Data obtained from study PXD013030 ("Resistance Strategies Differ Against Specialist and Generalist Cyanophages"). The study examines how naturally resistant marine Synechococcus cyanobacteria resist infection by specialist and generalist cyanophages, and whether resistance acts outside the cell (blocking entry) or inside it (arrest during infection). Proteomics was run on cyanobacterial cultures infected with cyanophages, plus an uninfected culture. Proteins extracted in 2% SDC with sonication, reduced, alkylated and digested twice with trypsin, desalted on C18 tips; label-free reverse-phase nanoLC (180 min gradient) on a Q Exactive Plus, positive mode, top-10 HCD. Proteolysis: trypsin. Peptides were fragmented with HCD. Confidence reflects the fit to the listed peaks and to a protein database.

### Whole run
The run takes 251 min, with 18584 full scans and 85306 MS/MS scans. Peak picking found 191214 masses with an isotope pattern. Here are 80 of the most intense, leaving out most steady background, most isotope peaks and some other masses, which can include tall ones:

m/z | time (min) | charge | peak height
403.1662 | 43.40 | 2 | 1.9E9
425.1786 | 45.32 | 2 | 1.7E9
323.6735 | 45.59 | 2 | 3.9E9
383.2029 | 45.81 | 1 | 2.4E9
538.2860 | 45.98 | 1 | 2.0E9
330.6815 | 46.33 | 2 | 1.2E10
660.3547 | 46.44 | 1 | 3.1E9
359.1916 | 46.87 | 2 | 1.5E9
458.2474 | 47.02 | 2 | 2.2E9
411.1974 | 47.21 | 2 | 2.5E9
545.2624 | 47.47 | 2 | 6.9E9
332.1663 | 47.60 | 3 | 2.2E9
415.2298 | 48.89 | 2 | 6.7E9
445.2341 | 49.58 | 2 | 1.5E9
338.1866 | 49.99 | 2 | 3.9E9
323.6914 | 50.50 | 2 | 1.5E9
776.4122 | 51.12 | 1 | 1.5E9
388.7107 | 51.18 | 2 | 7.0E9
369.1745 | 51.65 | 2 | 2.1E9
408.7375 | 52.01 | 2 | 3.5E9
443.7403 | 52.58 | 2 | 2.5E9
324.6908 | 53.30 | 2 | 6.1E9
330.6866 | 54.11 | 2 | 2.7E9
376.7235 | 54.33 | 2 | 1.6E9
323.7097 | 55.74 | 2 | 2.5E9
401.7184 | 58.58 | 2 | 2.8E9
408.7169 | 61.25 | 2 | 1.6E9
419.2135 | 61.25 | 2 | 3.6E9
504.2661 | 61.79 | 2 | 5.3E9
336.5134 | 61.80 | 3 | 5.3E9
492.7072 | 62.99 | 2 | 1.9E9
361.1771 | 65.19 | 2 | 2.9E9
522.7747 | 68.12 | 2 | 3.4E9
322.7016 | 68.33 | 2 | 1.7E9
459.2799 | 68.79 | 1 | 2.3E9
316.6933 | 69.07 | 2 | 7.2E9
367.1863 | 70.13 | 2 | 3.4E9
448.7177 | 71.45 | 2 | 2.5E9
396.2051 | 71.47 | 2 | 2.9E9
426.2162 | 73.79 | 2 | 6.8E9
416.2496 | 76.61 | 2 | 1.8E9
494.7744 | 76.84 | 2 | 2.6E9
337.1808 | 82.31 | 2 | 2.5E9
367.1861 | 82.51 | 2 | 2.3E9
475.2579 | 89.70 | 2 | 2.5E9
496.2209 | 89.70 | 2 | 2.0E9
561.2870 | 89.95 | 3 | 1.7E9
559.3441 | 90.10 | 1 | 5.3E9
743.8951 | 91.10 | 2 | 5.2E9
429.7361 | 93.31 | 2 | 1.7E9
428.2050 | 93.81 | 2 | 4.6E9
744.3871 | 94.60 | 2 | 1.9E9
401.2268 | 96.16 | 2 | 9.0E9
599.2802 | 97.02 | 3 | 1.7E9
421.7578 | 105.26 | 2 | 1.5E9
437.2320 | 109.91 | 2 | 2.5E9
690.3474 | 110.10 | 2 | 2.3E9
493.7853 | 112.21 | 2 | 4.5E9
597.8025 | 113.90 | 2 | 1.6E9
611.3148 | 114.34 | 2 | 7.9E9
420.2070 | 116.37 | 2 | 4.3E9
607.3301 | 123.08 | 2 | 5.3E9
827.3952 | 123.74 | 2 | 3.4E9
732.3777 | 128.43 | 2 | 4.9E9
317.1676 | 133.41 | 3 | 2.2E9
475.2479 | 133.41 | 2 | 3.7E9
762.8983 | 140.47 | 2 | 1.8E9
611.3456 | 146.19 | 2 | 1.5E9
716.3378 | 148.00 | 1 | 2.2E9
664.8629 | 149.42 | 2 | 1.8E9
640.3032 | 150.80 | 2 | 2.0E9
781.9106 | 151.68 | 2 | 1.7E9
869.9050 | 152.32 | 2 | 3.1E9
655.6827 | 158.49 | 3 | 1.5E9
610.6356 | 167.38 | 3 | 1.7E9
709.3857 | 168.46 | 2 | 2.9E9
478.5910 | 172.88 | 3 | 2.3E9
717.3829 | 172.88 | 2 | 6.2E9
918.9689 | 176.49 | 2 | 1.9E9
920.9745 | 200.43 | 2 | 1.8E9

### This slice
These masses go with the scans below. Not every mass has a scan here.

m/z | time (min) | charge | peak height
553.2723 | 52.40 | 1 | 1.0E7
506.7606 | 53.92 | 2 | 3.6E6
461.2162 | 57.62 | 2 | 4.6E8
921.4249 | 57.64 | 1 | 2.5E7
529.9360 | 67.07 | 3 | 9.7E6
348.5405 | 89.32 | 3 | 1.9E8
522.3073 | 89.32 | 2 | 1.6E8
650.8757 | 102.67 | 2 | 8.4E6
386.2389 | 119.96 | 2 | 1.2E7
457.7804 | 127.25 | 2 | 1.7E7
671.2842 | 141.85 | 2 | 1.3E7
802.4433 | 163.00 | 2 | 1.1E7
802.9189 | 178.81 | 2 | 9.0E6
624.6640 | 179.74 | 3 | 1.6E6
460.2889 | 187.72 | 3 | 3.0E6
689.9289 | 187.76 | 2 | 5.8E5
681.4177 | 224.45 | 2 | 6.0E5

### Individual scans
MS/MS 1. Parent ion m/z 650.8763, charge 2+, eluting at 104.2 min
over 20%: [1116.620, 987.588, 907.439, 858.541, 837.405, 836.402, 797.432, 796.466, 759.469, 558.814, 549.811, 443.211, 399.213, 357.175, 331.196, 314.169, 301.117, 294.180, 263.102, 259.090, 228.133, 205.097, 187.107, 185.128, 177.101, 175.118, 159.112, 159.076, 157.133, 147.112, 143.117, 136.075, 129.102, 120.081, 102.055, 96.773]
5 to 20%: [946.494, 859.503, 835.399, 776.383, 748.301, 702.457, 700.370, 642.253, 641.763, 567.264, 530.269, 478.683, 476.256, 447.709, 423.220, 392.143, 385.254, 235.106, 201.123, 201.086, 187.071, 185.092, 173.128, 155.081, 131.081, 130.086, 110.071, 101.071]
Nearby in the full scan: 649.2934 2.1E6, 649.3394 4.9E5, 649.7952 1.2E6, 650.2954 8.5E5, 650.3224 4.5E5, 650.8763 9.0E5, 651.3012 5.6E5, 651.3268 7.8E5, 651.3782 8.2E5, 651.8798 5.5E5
Likeliest peptide: AIEEVGGK[Carbamidomethyl]VTIK (confidence 0.70); alternatively none of these (confidence 0.30)
What each peak is: 759.469 y7, 157.133 a2, 185.128 b2, 147.112 y1, 129.102 y1-H2O, 558.814 y10 2+, 858.541 y8, 443.211 b4, 1116.620 y10, 549.811 y10-H2O 2+, 987.588 y9, 314.169 b3, 102.055 imm(E), 130.086 y1-NH3

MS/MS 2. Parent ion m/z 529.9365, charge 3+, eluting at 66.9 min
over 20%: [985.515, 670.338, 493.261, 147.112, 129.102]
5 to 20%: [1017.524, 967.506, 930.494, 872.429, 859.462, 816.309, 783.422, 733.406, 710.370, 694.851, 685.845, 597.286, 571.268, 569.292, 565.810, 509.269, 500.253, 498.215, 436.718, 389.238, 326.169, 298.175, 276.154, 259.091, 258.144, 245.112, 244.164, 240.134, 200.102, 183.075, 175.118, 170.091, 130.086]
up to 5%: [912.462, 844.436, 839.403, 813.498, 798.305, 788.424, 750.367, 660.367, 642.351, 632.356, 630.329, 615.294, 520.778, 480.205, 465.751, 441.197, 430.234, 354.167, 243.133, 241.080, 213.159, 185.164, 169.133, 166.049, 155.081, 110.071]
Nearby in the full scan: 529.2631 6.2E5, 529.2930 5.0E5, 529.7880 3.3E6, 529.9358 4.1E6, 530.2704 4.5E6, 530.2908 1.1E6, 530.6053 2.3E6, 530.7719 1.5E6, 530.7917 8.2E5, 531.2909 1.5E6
Likeliest peptide: AQEELSAAQQK[Carbamidomethyl]AEK (confidence 0.70); alternatively none of these (confidence 0.30)
What each peak is: 147.112 y1, 129.102 y1-H2O, 258.144 y2-H2O, 276.154 y2, 200.102 b2, 183.075 b2-NH3, 130.086 y1-NH3, 509.269 y9 2+, 694.851 y12 2+, 1017.524 y9, 859.462 y7, 565.810 y10 2+, 930.494 y8, 571.268 b5, 685.845 y12-H2O 2+, 788.424 y6, 750.367 y13-NH3 2+, 465.751 y8 2+, 660.367 y5, 630.329 y11 2+, 642.351 y5-H2O, 430.234 y7 2+

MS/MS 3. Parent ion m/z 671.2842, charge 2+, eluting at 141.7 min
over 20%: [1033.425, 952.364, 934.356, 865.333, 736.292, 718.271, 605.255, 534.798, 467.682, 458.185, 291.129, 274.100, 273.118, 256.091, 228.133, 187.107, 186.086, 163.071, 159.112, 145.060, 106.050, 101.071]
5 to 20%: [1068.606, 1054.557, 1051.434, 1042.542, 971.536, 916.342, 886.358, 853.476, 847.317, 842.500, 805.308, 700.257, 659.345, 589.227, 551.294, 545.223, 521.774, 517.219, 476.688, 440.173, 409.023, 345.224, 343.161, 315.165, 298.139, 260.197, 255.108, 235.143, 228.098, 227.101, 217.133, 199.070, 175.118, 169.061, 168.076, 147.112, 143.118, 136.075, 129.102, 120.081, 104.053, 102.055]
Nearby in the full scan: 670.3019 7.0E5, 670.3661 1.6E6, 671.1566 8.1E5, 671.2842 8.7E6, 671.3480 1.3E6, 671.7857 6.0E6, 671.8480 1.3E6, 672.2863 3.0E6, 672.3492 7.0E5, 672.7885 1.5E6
Likeliest peptide: FPSASDMESVQGS (confidence 0.99)
What each peak is: 934.356 b9-H2O, 273.118 y3-H2O, 101.071 imm(Q), 106.050 y1, 952.364 b9, 163.071 y2, 145.060 y2-H2O, 291.129 y3, 865.333 b8, 274.100 y3-NH3, 228.133 int(VQ), 605.255 b6, 187.107 int(SV), 1033.425 b10-H2O, 186.086 int(QG), 458.185 int(PSASD), 736.292 b7, 159.112 int(SV-CO), 120.081 imm(F), 1051.434 b10, 343.161 int(PSAS), 217.133 a2, 315.165 int(SVQ), 847.317 b8-H2O, 104.053 imm(M), 102.055 imm(E), 589.227 int(PSASDM)

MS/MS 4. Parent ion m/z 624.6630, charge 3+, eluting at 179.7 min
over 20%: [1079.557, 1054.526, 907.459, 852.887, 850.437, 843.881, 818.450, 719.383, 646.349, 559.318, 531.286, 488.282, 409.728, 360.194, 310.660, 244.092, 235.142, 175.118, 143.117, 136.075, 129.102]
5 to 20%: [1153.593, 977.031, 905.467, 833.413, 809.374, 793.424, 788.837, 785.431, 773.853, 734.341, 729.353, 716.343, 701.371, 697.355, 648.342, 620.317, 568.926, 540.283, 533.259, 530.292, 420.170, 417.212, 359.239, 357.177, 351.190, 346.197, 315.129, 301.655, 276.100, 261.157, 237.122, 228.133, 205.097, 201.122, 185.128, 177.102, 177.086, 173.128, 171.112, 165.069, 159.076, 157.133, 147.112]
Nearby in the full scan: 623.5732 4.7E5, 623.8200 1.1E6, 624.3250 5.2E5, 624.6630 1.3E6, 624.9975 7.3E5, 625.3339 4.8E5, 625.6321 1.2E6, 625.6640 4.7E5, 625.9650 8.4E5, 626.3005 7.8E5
Likeliest peptide: [Carbamidomethyl]-IGAPHSVVFGGFSAEALR (confidence 0.60); alternatively IGAPH[Carbamidomethyl]SVVFGGFSAEALR (confidence 0.25); alternatively none of these (confidence 0.15)
Too few site-determining ions to place the modification firmly.
What each peak is under the best match: 143.117 a1, 646.349 y6, 907.459 y9, 1054.526 y10, 818.450 b8, 559.318 y5, 175.118 y1, 850.437 y8, 360.194 b7 2+, 488.282 y4, 310.660 b6 2+, 719.383 b7, 1079.557 b11, 409.728 b8 2+, 1153.593 y11, 171.112 b1, 793.424 y7, 351.190 b7-H2O 2+, 359.239 y3, 301.655 b6-H2O 2+, 228.133 b2, 701.371 b7-H2O, 540.283 b11 2+, 833.413 y8-NH3, 157.133 int(AL-CO), 159.076 int(SA), 185.128 int(AL), 620.317 b6, 177.102 int(FG-CO), 205.097 int(FG), 417.212 y8-NH3 2+

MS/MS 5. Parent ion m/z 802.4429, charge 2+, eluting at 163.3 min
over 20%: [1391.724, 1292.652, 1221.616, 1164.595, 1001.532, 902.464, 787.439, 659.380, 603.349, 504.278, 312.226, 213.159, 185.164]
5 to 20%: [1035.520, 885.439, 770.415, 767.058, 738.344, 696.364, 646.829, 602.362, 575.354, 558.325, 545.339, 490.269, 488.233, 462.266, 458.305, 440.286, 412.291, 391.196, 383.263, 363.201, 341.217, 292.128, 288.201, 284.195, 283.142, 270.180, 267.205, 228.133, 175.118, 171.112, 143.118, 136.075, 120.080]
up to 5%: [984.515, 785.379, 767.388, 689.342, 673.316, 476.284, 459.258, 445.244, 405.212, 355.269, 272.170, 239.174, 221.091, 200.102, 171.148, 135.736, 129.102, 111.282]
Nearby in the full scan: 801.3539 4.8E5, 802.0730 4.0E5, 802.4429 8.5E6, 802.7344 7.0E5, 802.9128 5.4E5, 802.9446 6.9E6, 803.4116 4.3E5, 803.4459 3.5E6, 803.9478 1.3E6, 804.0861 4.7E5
Likeliest peptide: no reliable match

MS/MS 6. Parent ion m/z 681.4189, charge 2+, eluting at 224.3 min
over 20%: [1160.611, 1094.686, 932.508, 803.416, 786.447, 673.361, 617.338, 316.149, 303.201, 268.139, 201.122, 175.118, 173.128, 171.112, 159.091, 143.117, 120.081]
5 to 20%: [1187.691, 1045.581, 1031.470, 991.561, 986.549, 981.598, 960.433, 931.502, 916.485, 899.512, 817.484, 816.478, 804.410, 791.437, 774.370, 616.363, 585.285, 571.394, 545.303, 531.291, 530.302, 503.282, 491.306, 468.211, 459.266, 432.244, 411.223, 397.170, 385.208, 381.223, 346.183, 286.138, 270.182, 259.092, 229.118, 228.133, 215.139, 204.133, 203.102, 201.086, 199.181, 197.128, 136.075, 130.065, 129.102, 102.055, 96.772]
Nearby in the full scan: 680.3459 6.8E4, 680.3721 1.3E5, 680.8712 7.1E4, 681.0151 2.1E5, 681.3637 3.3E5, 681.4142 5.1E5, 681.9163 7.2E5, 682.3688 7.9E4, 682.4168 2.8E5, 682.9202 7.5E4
Likeliest peptide: [Gln->pyro-Glu]-QRLPALEAVLLR (confidence 0.90)
What each peak is: 175.118 y1, 268.139 b2, 1094.686 y10, 981.598 y9, 491.306 y9 2+, 571.394 y5, 381.223 b3, 791.437 b7, 102.055 imm(E)

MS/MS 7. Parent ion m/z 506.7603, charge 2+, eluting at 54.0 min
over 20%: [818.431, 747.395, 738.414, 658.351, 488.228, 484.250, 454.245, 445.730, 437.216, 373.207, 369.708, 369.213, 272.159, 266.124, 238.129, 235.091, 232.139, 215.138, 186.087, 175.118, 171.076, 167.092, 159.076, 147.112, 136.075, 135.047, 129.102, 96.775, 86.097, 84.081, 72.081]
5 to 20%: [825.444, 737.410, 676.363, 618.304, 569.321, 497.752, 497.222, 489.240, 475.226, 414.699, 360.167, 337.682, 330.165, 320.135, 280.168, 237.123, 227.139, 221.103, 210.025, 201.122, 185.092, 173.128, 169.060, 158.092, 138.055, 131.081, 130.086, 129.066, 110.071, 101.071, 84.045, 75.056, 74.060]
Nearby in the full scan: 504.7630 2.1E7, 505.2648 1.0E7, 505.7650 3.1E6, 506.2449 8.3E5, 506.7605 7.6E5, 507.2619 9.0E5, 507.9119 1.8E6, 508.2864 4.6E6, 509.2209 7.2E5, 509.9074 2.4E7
Likeliest peptide: H[Carbamidomethyl]AATITEGR (confidence 0.80); alternatively [Carbamidomethyl]-HAATITEGR (confidence 0.10)
Too few site-determining ions to place the modification firmly.
What each peak is under the best match: 167.092 a1, 86.097 imm(L/I), 747.395 y7, 818.431 y8, 175.118 y1, 266.124 b2, 238.129 a2, 658.351 y6-H2O, 232.139 y2, 74.060 imm(T), 676.363 y6, 84.045 imm(E-H2O), 110.071 imm(H), 497.752 parent-H2O 2+, 158.092 y1-NH3

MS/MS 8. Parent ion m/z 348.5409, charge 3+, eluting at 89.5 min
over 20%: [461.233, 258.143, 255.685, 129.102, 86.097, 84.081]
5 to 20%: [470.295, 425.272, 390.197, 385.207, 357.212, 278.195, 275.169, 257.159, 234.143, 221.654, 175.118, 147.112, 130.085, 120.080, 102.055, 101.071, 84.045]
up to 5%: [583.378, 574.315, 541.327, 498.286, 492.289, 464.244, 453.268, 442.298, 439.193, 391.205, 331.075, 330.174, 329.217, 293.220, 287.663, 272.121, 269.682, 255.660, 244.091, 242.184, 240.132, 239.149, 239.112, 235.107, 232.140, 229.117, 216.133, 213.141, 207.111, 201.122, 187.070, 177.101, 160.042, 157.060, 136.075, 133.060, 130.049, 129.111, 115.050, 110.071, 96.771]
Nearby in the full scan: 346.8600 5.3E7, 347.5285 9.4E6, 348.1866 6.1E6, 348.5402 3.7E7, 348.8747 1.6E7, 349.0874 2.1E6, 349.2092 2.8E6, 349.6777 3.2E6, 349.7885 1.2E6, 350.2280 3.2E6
Likeliest peptide: LKDLLAN[Deamidated]QK (confidence 0.99)
What each peak is: 86.097 imm(L/I), 461.233 y4, 129.102 y1-H2O, 258.143 y2-NH3, 84.081 imm(K-NH3), 275.169 y2, 147.112 y1, 470.295 b4, 390.197 y3, 257.159 y2-H2O, 357.212 b3, 84.045 imm(Q-NH3), 101.071 imm(Q), 130.085 y1-NH3, 442.298 a4, 187.070 int(AN[Deamidated]), 242.184 b2, 574.315 y5, 244.091 int(N[Deamidated]Q), 453.268 b4-NH3, 229.117 int(DL), 201.122 int(DL-CO), 287.663 y5 2+, 329.217 a3, 583.378 b5

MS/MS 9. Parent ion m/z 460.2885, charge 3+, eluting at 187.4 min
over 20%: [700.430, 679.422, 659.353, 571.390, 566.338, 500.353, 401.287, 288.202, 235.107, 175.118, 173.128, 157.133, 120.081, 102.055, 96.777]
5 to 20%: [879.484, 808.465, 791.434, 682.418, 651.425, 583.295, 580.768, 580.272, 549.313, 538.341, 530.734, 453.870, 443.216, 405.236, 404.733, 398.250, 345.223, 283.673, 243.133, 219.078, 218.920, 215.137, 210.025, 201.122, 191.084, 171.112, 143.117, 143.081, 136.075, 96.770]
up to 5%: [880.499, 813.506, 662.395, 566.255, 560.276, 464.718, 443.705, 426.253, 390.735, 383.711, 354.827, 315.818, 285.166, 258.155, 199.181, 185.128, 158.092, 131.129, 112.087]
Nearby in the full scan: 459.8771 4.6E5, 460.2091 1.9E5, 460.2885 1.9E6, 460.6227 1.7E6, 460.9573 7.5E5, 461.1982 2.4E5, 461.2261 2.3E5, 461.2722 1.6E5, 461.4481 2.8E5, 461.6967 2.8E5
Compared with scan 6, this peptide measures about 17.02 Da heavier. Shared peaks include that scan's y1 and y5. Shifted by that mass: scan 6's b2 to 285.166, b3 to 398.250, b7 to 808.465.
Likeliest peptide: QRLPALEAVLLR (confidence 0.99)
What each peak is: 566.338 b5, 571.390 y5, 401.287 y3, 700.430 y6, 500.353 y4, 175.118 y1, 679.422 b6, 102.055 imm(E), 288.202 y2, 157.133 int(AL-CO), 808.465 b7, 538.341 a5, 143.117 int(AV-CO), 398.250 b3, 682.418 y6-H2O, 283.673 b5 2+, 651.425 a6, 405.236 b7 2+ isotope, 404.733 b7 2+, 215.137 int(LE-CO), 791.434 b7-NH3, 243.133 int(LE), 171.112 int(AV), 549.313 b5-NH3, 662.395 b6-NH3, 158.092 y1-NH3, 112.087 imm(R-NH3), 285.166 b2, 185.128 int(AL)

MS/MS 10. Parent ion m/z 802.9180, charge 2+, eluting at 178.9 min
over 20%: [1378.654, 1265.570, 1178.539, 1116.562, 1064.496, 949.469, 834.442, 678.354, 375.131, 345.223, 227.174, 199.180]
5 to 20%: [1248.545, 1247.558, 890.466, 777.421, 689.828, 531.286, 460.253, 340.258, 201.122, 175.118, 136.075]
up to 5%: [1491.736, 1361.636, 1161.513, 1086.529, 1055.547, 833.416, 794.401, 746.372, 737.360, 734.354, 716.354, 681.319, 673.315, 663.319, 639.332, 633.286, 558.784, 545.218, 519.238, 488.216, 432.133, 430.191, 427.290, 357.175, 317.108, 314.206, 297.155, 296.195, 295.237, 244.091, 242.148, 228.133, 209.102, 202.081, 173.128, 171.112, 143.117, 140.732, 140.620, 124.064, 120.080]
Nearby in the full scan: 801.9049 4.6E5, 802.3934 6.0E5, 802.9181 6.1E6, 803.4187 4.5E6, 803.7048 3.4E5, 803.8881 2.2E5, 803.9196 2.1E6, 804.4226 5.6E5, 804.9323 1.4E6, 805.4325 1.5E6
Likeliest peptide: ILISNDDGVFADGIR (confidence 0.99)
What each peak is: 227.174 b2, 1265.570 y12, 199.180 a2, 678.354 y6, 1378.654 y13, 345.223 y3, 834.442 y8, 949.469 y9, 1178.539 y11, 1064.496 y10, 531.286 y5, 175.118 y1, 460.253 y4, 201.122 int(IS), 1248.545 y12-NH3, 340.258 b3, 777.421 y7, 689.828 y13 2+, 1247.558 y12-H2O, 244.091 int(ADG), 173.128 int(IS-CO), 314.206 int(LIS), 1361.636 y13-NH3, 430.191 int(ISND), 427.290 b4, 681.319 y13-NH3 2+, 432.133 int(SNDD), 317.108 int(SND), 1491.736 y14, 120.080 imm(F), 202.081 int(SN), 171.112 int(GI), 794.401 parent-NH3 2+, 143.117 int(GI-CO), 1161.513 y11-NH3, 633.286 y12 2+, 357.175 int(ADGI), 737.360 y14-H2O 2+, 639.332 b6-NH3, 746.372 y14 2+, 296.195 int(LIS-H2O)

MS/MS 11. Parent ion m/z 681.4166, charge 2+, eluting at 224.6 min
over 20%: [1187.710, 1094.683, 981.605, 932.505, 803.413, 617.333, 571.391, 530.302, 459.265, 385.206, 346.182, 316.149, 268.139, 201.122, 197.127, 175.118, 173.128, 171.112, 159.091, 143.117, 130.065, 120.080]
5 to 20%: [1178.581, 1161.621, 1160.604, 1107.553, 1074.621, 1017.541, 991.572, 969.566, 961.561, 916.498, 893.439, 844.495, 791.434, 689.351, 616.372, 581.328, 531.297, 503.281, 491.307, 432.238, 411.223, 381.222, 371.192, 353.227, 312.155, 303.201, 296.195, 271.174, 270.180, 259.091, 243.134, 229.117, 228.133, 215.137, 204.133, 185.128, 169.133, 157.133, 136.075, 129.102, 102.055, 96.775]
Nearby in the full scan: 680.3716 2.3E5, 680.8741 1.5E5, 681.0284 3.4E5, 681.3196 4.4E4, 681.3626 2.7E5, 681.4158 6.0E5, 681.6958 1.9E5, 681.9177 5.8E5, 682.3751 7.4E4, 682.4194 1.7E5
The same precursor as scan 6 and at about the same time. Recurring here: scan 6's b2, b3, b7, y1, y5, y9, y9 2+ and y10.
Likeliest peptide: [Gln->pyro-Glu]-QRLPALEAVLLR (confidence 0.99)
What each peak is: 175.118 y1, 268.139 b2, 981.605 y9, 1094.683 y10, 571.391 y5, 1187.710 b11, 385.206 int(ALEA), 381.222 b3, 491.307 y9 2+, 1074.621 b10, 271.174 y2-NH3, 791.434 b7, 531.297 b5-H2O, 411.223 int(PALE), 102.055 imm(E), 581.328 int(PALEAV), 353.227 a3

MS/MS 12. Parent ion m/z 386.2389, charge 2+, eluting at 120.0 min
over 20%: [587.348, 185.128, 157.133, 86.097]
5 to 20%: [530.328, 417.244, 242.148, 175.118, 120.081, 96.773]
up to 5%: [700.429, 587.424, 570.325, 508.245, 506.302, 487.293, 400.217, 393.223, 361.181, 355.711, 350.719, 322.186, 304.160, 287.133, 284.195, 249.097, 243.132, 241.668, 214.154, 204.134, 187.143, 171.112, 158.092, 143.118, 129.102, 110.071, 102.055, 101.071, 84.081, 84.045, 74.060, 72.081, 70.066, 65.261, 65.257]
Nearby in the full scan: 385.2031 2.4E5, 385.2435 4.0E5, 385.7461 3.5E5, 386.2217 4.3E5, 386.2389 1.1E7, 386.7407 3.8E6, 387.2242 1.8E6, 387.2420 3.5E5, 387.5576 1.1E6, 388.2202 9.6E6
Likeliest peptide: AIGLLER (confidence 0.95)
What each peak is: 157.133 a2, 587.348 y5, 86.097 imm(L/I), 185.128 b2, 175.118 y1, 417.244 y3, 530.328 y4, 242.148 b3, 143.118 int(IG-CO), 304.160 y2, 171.112 int(IG), 400.217 y3-NH3, 287.133 y2-NH3, 84.045 imm(E-H2O), 102.055 imm(E), 214.154 a3, 350.719 y6 2+, 158.092 y1-NH3, 243.132 int(LE), 570.325 y5-NH3, 700.429 y6, 284.195 int(IGL)

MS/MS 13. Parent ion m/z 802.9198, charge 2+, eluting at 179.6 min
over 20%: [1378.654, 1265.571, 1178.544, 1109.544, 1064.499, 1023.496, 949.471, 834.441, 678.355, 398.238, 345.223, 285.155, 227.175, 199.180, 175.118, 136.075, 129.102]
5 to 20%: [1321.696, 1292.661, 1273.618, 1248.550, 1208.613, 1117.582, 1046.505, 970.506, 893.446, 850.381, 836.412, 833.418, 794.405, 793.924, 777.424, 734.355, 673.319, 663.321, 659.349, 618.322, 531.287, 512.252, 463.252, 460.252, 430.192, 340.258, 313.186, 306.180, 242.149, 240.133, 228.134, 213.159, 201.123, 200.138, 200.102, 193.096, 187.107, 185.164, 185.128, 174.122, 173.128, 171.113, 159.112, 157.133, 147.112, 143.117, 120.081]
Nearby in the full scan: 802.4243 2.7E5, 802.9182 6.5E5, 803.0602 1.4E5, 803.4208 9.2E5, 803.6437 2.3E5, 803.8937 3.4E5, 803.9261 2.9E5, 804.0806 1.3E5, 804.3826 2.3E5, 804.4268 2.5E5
Same precursor as scan 10. The peaks in common include scan 10's y6, y7, y8, y9, y10, y11, y12 and y13.
Likeliest peptide: ILISNDDGVFADGIR (confidence 0.99)
What each peak is: 227.175 b2, 1265.571 y12, 199.180 a2, 678.355 y6, 345.223 y3, 834.441 y8, 1378.654 y13, 1178.544 y11, 949.471 y9, 175.118 y1, 1064.499 y10, 531.287 y5, 201.123 int(IS), 120.081 imm(F), 143.117 int(GI-CO), 173.128 int(IS-CO), 460.252 y4, 171.113 int(GI), 340.258 b3, 1248.550 y12-NH3, 777.424 y7, 794.405 parent-NH3 2+, 430.192 int(ISND)

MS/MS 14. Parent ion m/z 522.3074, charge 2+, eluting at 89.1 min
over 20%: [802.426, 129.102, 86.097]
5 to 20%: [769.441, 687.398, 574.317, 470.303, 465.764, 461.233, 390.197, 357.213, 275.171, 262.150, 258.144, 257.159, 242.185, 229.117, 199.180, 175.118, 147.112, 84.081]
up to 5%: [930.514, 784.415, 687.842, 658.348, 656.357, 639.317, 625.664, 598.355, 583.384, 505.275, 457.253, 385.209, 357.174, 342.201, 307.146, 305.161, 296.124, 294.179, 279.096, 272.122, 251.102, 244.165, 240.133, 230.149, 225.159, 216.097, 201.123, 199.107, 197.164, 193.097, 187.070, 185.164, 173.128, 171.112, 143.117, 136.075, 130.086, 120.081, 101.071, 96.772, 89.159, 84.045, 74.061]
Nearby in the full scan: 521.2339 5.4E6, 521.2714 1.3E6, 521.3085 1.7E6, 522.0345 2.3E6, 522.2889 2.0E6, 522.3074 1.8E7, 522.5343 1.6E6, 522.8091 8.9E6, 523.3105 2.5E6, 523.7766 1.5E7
The same neutral mass as scan 8, in a different charge state and at about the same time. Shared peaks include scan 8's b2, b3, b5, y1, y2, y3, y4 and y5.
Likeliest peptide: LKDLLAN[Deamidated]QK (confidence 0.99)
What each peak is: 129.102 y1-H2O, 802.426 y7, 86.097 imm(L/I), 465.764 y8 2+, 84.081 imm(K-NH3), 275.171 y2, 258.144 y2-NH3, 242.185 b2, 461.233 y4, 574.317 y5, 687.398 y6, 147.112 y1, 257.159 y2-H2O, 357.213 b3, 769.441 b7, 390.197 y3, 229.117 int(DL), 130.086 y1-NH3, 930.514 y8, 342.201 int(DLL), 187.070 int(AN[Deamidated]), 201.123 int(DL-CO), 225.159 b2-NH3, 101.071 imm(Q), 84.045 imm(Q-NH3), 457.253 y8-NH3 2+, 583.384 b5, 784.415 y7-H2O

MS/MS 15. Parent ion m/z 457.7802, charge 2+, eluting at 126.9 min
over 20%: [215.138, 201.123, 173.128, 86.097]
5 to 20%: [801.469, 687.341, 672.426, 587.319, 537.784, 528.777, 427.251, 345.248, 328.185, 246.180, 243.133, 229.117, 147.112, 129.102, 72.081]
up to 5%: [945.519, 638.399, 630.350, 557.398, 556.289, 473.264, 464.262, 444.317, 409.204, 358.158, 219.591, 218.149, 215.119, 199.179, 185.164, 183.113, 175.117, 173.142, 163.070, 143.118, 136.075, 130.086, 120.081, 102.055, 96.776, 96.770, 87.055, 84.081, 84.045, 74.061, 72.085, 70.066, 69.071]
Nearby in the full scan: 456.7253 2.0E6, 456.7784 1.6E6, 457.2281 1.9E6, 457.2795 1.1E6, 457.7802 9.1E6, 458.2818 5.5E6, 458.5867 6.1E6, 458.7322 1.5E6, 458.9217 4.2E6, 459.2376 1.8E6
Likeliest peptide: IEDLVVVK (confidence 0.99)
What each peak is: 86.097 imm(L/I), 201.123 int(DL-CO), 215.138 a2, 672.426 y6, 72.081 imm(V), 801.469 y7, 243.133 b2, 147.112 y1, 129.102 y1-H2O, 427.251 int(DLVV), 229.117 int(DL), 246.180 y2, 345.248 y3, 328.185 int(DLV), 84.081 imm(K-NH3), 130.086 y1-NH3, 358.158 b3, 102.055 imm(E), 557.398 y5, 84.045 imm(E-H2O), 444.317 y4

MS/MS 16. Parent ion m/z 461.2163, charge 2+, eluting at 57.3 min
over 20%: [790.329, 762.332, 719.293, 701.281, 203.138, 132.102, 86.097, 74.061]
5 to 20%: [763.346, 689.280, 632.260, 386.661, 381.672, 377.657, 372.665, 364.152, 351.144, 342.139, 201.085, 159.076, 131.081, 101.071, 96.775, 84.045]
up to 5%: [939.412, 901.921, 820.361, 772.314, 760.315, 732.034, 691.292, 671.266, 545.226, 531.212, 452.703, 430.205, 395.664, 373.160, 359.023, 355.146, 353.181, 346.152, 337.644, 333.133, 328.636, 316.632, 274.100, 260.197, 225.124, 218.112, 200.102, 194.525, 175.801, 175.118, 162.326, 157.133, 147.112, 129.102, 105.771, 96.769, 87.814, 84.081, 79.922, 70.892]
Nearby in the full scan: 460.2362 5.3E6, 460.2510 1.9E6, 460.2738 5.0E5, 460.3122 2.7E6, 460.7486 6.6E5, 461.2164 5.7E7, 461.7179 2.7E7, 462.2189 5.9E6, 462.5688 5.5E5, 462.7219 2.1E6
Likeliest peptide: TGDRDSSAL (confidence 0.99)
What each peak is: 132.102 y1, 86.097 imm(L/I), 790.329 b8, 719.293 b7, 762.332 a8, 203.138 y2, 701.281 b7-H2O, 74.061 a1, 763.346 y7, 386.661 b8-H2O 2+, 351.144 b7-H2O 2+, 159.076 b2, 131.081 a2, 632.260 b6, 820.361 y8, 772.314 b8-H2O, 691.292 a7, 545.226 b5, 452.703 parent-NH3 2+, 395.664 b8 2+, 430.205 b4, 274.100 b3, 316.632 b6 2+

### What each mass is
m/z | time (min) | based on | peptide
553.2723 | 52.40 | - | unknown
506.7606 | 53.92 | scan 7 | H[Carbamidomethyl]AATITEGR (site uncertain)
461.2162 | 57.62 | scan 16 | TGDRDSSAL
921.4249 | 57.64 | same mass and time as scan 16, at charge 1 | TGDRDSSAL
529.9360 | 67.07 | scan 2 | AQEELSAAQQK[Carbamidomethyl]AEK (uncertain)
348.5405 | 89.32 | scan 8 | LKDLLAN[Deamidated]QK
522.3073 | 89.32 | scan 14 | LKDLLAN[Deamidated]QK
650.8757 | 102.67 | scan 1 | AIEEVGGK[Carbamidomethyl]VTIK (uncertain)
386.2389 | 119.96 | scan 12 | AIGLLER
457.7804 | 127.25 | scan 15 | IEDLVVVK
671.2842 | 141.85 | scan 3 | FPSASDMESVQGS
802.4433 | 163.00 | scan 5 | unknown
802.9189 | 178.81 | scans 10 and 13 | ILISNDDGVFADGIR
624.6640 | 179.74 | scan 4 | [Carbamidomethyl]-IGAPHSVVFGGFSAEALR (site uncertain)
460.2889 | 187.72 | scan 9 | QRLPALEAVLLR
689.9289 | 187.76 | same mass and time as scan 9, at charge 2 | QRLPALEAVLLR
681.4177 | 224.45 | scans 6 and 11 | [Gln->pyro-Glu]-QRLPALEAVLLR